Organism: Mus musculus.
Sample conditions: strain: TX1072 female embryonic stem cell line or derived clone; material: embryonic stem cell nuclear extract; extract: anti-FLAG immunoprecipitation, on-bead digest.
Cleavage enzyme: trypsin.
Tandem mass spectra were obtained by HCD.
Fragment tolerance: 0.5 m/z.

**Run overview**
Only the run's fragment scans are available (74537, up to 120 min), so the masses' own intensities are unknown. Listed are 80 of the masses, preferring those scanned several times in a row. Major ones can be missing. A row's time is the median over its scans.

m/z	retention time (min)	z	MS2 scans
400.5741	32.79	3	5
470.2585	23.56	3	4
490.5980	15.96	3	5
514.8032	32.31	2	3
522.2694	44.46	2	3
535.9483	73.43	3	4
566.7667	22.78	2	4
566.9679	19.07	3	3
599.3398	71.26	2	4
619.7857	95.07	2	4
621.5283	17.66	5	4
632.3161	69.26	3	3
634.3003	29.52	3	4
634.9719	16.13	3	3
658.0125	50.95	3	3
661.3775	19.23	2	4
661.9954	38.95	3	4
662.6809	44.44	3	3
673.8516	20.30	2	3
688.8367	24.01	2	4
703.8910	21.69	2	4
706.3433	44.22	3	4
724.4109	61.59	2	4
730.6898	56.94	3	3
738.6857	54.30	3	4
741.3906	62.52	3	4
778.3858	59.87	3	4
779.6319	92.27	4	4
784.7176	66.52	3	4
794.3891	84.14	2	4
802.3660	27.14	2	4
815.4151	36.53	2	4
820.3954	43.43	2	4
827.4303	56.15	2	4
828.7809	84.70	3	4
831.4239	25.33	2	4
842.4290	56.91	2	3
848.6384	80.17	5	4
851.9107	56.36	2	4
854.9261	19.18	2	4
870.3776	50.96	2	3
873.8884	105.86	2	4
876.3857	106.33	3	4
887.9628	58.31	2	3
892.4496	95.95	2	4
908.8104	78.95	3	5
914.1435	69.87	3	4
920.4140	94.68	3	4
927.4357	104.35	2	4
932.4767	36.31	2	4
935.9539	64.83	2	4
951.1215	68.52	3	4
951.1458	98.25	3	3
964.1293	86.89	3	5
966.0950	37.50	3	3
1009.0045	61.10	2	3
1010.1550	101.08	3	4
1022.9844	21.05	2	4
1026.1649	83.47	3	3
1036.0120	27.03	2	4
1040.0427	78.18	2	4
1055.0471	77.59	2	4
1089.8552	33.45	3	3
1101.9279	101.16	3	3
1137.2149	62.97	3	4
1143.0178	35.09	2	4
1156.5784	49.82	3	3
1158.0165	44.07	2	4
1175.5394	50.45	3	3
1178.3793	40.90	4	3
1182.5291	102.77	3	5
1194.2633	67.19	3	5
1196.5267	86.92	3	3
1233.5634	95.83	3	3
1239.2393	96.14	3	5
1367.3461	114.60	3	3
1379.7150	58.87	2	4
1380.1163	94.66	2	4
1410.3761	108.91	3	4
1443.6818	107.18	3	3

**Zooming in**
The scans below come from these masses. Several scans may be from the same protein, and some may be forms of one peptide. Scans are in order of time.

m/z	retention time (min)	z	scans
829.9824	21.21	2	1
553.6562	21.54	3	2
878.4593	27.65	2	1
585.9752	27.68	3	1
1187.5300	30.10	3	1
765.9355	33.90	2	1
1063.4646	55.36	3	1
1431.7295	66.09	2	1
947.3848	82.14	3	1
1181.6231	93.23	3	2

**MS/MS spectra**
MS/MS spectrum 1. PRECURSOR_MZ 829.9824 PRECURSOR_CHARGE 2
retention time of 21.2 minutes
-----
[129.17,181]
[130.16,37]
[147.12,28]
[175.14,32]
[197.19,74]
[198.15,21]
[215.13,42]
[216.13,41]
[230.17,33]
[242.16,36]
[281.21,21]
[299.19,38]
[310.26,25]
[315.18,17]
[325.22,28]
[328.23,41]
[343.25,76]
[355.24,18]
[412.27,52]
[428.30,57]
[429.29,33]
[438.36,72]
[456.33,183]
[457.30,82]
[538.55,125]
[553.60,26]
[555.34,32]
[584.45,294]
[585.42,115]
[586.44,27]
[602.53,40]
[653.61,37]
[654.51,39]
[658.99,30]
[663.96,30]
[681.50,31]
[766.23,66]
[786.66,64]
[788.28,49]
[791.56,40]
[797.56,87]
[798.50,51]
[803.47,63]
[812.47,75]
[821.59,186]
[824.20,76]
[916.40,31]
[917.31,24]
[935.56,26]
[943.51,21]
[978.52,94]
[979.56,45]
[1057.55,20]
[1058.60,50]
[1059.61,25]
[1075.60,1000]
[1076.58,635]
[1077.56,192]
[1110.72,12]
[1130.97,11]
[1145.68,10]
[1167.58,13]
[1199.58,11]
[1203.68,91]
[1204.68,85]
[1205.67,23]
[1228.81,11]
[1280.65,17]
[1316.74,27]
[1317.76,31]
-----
Candidate: KTLLKPPGYTGNLTR
Match confidence: 0.99
From: G2 and S phase-expressed protein 1 (Gtse1, Q8R080)
Marked peaks: 175.14 = y1 | 978.52 = y9 | 1075.60 = y10 | 538.55 = y10^2+ | 1203.68 = y11 | 602.53 = y11^2+ | 1316.74 = y12 | 658.99 = y12^2+ | 230.17 = b2 | 343.25 = b3 | 456.33 = b4 | 584.45 = b5 | 681.50 = b6 | 1057.55 = y10-18 | 1058.60 = y10-17 | 325.22 = b3-18 | 438.36 = b4-18 | 315.18 = a3 | 428.30 = a4 | 653.61 = a6 | 585.42 = b5 13C | 979.56 = y9 13C | 1059.61 = y10-17 13C | 1076.58 = y10 13C | 1204.68 = y11 13C

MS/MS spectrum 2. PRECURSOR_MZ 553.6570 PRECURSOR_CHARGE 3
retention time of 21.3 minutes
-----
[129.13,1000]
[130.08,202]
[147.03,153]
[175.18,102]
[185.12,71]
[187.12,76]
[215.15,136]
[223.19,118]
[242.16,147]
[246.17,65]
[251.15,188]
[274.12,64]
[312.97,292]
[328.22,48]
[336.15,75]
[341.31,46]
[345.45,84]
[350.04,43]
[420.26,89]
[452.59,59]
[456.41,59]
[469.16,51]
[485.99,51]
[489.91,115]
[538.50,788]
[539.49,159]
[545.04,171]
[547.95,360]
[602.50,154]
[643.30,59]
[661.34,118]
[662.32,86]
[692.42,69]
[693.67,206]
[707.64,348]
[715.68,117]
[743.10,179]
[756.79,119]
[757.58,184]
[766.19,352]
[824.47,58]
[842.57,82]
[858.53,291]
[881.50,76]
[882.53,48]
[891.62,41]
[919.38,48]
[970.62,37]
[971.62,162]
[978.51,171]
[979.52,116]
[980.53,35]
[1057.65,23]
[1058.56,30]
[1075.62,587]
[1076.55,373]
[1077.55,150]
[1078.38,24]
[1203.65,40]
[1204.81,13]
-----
Same neutral mass as scan 1, at another charge and at about the same time. The peaks in common include that scan's b4, y1, y9, y10, y10^2+, y11 and y11^2+.
Candidate: KTLLKPPGYTGNLTR
Match confidence: 0.99
From: G2 and S phase-expressed protein 1 (Gtse1, Q8R080)
Marked peaks: 175.18 = y1 | 661.34 = y6 | 824.47 = y7 | 881.50 = y8 | 978.51 = y9 | 489.91 = y9^2+ | 1075.62 = y10 | 538.50 = y10^2+ | 1203.65 = y11 | 602.50 = y11^2+ | 715.68 = y13^2+ | 766.19 = y14^2+ | 456.41 = b4 | 341.31 = b6^2+ | 692.42 = b13^2+ | 743.10 = b14^2+ | 643.30 = y6-18 | 1058.56 = y10-17 | 547.95 = parent-18^3+ | 882.53 = y8 13C | 979.52 = y9 13C | 1076.55 = y10 13C | 1204.81 = y11 13C

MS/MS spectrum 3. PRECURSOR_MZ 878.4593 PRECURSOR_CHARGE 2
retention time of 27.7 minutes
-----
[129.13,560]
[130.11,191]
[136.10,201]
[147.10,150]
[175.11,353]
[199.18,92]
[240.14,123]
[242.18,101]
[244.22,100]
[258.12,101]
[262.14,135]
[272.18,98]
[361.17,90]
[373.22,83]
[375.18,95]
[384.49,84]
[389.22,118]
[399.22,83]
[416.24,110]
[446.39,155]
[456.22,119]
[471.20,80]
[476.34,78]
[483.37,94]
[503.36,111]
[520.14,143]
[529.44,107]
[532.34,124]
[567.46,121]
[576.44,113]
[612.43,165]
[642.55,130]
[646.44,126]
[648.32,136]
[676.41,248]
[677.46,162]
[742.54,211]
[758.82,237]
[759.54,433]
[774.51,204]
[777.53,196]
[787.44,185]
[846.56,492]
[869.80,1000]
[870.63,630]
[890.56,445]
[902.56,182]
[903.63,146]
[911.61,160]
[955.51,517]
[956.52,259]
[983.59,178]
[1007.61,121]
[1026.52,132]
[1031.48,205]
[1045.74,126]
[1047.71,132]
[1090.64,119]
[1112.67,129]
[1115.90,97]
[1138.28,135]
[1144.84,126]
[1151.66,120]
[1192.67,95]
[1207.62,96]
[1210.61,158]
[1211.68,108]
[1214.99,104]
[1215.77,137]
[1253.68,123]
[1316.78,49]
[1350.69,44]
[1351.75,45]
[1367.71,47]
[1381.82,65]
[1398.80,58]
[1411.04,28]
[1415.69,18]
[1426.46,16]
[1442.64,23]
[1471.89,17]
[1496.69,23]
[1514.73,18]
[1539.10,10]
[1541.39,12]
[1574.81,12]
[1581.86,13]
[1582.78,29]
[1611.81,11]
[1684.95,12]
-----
Candidate: AGAAANRLEEQAAQLSR
Match confidence: 0.99
From: E3 ubiquitin-protein ligase TRIM41 (Trim41, Q5NCC3)
Marked peaks: 175.11 = y1 | 262.14 = y2 | 375.18 = y3 | 503.36 = y4 | 902.56 = y8 | 1031.48 = y9 | 1684.95 = y16 | 129.13 = b2 | 456.22 = b6 | 612.43 = b7 | 983.59 = b10 | 1253.68 = b13 | 1381.82 = b14 | 1581.86 = b16 | 244.22 = y2-18 | 869.80 = parent-18^2+

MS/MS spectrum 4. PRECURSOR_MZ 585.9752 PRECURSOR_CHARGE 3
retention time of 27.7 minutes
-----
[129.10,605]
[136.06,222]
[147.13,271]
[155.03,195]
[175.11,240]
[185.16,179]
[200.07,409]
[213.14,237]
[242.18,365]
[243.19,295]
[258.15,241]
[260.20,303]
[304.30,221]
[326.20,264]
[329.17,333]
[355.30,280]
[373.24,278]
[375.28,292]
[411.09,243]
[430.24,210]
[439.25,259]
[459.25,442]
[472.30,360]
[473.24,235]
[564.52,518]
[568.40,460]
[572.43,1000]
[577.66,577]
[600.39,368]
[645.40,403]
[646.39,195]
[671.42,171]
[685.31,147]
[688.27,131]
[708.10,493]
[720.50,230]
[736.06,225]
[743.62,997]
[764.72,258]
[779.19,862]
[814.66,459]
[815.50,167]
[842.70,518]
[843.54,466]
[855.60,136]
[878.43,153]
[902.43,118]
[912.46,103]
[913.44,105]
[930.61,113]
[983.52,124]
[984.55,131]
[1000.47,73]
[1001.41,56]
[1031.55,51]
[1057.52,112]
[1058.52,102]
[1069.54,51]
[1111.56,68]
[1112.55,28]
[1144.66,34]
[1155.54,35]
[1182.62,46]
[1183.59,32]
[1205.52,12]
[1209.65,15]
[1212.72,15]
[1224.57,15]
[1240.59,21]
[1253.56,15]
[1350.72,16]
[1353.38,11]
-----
Same neutral mass as scan 3, in a different charge state and at about the same time. Shared peaks include scan 3's b2, b10, b13, y1, y3, y8 and y9.
Candidate: AGAAANRLEEQAAQLSR
Match confidence: 0.99
From: E3 ubiquitin-protein ligase TRIM41 (Trim41, Q5NCC3)
Marked peaks: 175.11 = y1 | 375.28 = y3 | 645.40 = y6 | 902.43 = y8 | 1031.55 = y9 | 1144.66 = y10 | 708.10 = y12^2+ | 472.30 = y12^3+ | 743.62 = y13^2+ | 779.19 = y14^2+ | 814.66 = y15^2+ | 842.70 = y16^2+ | 129.10 = b2 | 200.07 = b3 | 983.52 = b10 | 1111.56 = b11 | 1182.62 = b12 | 1253.56 = b13 | 439.25 = b6-17 | 646.39 = y6 13C | 1112.55 = b11 13C | 1183.59 = b12 13C

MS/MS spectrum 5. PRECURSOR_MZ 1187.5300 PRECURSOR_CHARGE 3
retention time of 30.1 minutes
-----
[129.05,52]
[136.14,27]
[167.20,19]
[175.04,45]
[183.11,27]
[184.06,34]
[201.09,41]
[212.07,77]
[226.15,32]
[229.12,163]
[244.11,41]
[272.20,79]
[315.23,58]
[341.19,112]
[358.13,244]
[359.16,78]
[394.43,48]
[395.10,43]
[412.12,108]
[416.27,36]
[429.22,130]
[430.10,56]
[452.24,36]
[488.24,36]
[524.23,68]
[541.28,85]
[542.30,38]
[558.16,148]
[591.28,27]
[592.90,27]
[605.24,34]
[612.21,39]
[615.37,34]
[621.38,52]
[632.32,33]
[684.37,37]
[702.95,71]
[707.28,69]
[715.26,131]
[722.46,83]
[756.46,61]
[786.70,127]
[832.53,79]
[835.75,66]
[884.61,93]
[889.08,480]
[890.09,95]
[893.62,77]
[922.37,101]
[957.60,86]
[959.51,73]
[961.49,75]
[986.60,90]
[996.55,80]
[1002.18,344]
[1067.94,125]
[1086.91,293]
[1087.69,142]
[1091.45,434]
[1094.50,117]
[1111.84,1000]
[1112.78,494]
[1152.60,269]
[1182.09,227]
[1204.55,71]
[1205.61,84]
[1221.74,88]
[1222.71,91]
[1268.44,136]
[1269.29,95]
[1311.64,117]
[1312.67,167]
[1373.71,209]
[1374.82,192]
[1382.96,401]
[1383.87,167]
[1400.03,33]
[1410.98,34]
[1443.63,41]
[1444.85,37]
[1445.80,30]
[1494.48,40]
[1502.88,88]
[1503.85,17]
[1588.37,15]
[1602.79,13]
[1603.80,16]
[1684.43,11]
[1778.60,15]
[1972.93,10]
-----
Candidate: NNEAEPSGNLYSGAADGGADVKPQSGDTENQQSPR
Match confidence: 0.99
From: Ankyrin repeat domain-containing protein 26 (Ankrd26, Q811D2)
Marked peaks: 175.04 = y1 | 272.20 = y2 | 244.11 = y4^2+ | 615.37 = y5 | 959.51 = y8 | 1443.63 = y13 | 722.46 = y13^2+ | 786.70 = y14^2+ | 893.62 = y16^2+ | 957.60 = y18^2+ | 1268.44 = y25^2+ | 1002.18 = y30^3+ | 1111.84 = y33^3+ | 229.12 = b2 | 358.13 = b3 | 429.22 = b4 | 558.16 = b5 | 212.07 = b2-17 | 412.12 = b4-17 | 541.28 = b5-17 | 201.09 = a2 | 341.19 = y3-18 or b3-17 | 136.14 = Imm-Y | 542.30 = b5-17 13C

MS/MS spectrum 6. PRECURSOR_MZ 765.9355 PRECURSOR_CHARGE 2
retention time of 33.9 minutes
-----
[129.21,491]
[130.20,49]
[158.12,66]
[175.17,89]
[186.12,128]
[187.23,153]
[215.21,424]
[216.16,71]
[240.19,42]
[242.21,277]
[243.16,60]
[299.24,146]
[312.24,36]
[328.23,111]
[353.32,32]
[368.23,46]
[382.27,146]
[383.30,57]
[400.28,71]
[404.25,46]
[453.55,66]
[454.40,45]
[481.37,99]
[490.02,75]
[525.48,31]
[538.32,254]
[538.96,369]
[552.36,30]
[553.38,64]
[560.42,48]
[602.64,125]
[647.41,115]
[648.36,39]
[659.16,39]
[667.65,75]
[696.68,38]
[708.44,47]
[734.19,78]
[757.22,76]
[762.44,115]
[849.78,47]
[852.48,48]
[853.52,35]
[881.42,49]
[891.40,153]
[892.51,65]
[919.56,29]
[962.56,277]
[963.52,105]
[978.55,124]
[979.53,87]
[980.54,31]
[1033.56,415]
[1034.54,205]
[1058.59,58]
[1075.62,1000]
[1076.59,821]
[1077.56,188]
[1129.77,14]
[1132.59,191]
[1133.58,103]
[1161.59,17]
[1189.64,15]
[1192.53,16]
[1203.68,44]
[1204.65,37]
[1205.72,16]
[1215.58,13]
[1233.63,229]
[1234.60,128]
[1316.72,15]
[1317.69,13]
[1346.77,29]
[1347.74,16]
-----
Relative to scan 2, this peptide measures about 128.09 Da lighter. The peaks in common include that scan's y1, y8, y9, y9^2+, y10, y10^2+, y11 and y11^2+. Moved by the same mass: scan 2's b4 to 328.23 (b3 here).
Candidate: TLLKPPGYTGNLTR
Match confidence: 0.99
From: G2 and S phase-expressed protein 1 (Gtse1, Q8R080)
Marked peaks: 175.17 = y1 | 560.42 = y5 | 881.42 = y8 | 978.55 = y9 | 490.02 = y9^2+ | 1075.62 = y10 | 538.32 = y10^2+ | 1203.68 = y11 | 602.64 = y11^2+ | 659.16 = y12^2+ | 215.21 = b2 | 328.23 = b3 | 553.38 = b5 | 158.12 = y1-17 | 1058.59 = y10-17 | 852.48 = b8-18 | 187.23 = a2 | 525.48 = a5 | 757.22 = parent-18^2+ | 979.53 = y9 13C | 1076.59 = y10 13C | 1204.65 = y11 13C

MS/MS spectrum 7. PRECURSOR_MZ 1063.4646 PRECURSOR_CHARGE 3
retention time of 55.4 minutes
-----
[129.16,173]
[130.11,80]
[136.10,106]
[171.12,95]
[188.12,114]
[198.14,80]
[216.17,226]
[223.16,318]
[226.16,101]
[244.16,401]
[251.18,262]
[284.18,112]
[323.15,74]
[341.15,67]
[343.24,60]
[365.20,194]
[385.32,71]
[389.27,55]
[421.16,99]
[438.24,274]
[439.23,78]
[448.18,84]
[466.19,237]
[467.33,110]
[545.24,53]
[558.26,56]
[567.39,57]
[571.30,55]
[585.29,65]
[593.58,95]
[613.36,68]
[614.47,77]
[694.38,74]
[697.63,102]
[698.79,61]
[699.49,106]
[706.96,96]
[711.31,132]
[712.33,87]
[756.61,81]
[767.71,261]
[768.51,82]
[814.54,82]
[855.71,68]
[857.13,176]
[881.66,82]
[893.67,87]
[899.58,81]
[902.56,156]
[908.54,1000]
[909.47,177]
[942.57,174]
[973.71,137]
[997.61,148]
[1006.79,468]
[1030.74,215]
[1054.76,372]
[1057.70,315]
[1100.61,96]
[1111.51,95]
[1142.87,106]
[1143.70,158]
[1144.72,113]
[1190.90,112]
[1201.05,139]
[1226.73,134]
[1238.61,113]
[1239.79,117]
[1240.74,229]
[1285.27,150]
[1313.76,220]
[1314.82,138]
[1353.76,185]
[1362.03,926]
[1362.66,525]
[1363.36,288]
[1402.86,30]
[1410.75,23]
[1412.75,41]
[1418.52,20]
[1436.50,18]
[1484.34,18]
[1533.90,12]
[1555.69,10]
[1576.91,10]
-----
Candidate: SYNTPGPADSWPTSDEEDYNFDNKNVPK at M+1
Match confidence: 0.15
Runners-up: SYNTPGPADSWPTSDEEDYN[+0.9840]FDNKNVPK [0.15]
From: Ankyrin repeat domain-containing protein 26 (Ankrd26, Q811D2), if the peptide is right
Marked peaks for the first candidate: 244.16 = y2 | 343.24 = y3 | 585.29 = y5 | 699.49 = y6 | 814.54 = y7 | 1238.61 = y10 | 1353.76 = y11 | 1006.79 = y17^2+ | 1142.87 = y19^2+ | 857.13 = y22^3+ | 1362.03 = y24^2+ | 908.54 = y24^3+ | 251.18 = b2 | 365.20 = b3 | 466.19 = b4 | 129.16 = y1-18 | 226.16 = y2-18 | 567.39 = y5-18 | 997.61 = y17-18^2+ | 448.18 = b4-18 | 545.24 = b5-18 | 223.16 = a2 | 438.24 = a4 | 136.10 = Imm-Y

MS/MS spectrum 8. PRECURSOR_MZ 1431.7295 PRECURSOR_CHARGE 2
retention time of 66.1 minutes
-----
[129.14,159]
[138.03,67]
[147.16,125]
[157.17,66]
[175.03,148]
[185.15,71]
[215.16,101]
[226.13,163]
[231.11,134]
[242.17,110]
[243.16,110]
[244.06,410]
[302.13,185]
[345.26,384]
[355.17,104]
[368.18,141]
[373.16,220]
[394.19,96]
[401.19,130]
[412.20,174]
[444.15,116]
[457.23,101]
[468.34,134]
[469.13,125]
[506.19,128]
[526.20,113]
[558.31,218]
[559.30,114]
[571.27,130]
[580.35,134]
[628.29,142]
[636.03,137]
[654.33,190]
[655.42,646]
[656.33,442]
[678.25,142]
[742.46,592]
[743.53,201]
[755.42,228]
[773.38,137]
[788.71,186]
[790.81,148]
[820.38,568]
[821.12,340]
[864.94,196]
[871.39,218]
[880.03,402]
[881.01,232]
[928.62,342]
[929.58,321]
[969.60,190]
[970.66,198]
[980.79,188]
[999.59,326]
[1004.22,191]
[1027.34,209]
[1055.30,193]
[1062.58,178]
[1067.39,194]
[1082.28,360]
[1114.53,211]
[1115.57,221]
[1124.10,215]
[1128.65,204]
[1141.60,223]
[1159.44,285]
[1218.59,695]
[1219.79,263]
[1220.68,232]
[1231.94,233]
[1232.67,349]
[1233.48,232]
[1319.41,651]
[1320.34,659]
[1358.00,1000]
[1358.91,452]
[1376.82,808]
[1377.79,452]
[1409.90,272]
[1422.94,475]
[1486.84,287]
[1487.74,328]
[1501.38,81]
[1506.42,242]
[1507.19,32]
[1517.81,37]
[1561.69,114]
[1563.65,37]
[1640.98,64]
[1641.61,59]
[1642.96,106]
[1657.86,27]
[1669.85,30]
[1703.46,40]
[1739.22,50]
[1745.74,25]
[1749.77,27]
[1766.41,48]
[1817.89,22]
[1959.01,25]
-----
Candidate: TEAVSTTTNPFKVPQFSVGESPGGVTPK
Match confidence: 0.99
From: G2 and S phase-expressed protein 1 (Gtse1, Q8R080)
Marked peaks: 147.16 = y1 | 244.06 = y2 | 345.26 = y3 | 558.31 = y6 | 655.42 = y7 | 742.46 = y8 | 871.39 = y9 | 928.62 = y10 | 1114.53 = y12 | 1486.84 = y15 | 1231.94 = y24^2+ | 231.11 = b2 | 302.13 = b3 | 401.19 = b4 | 1376.82 = b13 | 129.14 = y1-18 | 226.13 = y2-18 | 1128.65 = y22-18^2+ | 571.27 = b6-18 | 773.38 = b8-18 | 1817.89 = b17-18 | 373.16 = a4 | 1422.94 = parent-18^2+ | 743.53 = y8 13C | 1377.79 = b13 13C | 1487.74 = y15 13C

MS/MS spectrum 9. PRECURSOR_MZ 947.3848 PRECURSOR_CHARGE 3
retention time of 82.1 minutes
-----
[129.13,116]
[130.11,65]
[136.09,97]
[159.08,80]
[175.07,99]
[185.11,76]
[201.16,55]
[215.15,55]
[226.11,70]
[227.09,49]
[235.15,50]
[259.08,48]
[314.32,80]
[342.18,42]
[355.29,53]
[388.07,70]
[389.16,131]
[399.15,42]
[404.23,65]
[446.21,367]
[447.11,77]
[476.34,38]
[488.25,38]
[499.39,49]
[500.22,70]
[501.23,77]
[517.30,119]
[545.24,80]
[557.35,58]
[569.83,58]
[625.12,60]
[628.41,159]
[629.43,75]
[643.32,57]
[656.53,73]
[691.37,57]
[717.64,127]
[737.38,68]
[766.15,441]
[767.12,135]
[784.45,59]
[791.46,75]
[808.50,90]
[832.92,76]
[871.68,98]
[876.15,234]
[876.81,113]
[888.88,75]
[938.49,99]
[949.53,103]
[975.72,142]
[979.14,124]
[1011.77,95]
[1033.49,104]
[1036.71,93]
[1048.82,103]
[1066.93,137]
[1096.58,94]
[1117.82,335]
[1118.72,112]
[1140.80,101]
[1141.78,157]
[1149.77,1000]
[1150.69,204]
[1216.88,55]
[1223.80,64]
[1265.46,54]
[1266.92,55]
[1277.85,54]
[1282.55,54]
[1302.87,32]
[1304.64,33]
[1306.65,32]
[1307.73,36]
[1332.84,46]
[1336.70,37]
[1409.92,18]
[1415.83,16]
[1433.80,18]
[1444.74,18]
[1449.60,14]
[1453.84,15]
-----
Candidate: no peptide assigned

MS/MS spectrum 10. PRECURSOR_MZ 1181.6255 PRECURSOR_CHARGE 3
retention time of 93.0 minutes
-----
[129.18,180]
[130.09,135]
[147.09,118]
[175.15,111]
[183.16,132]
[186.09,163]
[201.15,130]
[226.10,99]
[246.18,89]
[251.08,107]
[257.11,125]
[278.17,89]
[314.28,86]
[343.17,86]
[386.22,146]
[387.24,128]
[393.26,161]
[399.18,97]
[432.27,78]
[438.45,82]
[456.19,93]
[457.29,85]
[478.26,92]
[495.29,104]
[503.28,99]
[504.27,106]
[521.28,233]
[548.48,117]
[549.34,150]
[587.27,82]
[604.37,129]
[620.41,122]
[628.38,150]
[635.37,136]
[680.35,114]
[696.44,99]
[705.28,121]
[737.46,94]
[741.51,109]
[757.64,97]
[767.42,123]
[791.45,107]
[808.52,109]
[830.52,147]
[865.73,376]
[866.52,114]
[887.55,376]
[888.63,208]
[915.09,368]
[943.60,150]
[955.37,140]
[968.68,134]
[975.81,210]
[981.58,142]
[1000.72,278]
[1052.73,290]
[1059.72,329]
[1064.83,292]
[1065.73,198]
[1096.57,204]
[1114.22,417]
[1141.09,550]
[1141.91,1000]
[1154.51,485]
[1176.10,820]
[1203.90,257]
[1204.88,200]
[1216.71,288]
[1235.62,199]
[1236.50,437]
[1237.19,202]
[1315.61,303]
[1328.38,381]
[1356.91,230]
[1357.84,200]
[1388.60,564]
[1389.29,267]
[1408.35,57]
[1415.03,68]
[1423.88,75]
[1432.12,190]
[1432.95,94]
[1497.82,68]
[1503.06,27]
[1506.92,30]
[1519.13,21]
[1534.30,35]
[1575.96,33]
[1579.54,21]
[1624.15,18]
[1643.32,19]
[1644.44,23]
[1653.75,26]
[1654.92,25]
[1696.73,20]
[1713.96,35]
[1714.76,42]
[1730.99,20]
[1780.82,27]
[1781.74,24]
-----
Candidate: no peptide assigned

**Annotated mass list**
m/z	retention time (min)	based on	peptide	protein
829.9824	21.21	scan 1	KTLLKPPGYTGNLTR	Gtse1
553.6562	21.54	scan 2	KTLLKPPGYTGNLTR	Gtse1
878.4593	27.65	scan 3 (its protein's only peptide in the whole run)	AGAAANRLEEQAAQLSR	Trim41 (rests on one peptide)
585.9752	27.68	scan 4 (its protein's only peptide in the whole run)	AGAAANRLEEQAAQLSR	Trim41 (rests on one peptide)
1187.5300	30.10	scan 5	NNEAEPSGNLYSGAADGGADVKPQSGDTENQQSPR	Ankrd26
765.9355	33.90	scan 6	TLLKPPGYTGNLTR	Gtse1
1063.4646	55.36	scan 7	SYNTPGPADSWPTSDEEDYNFDNKNVPK at M+1 (only a guess)	Ankrd26, if the peptide is right
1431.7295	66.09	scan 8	TEAVSTTTNPFKVPQFSVGESPGGVTPK	Gtse1
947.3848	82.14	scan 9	no label	-
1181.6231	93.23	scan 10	no label	-

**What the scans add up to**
- Scans 1, 2, 6 and 8: 3 peptides of G2 and S phase-expressed protein 1 (Gtse1, Q8R080). These scans cover residues 294-308 and 440-467 of its 741 residues.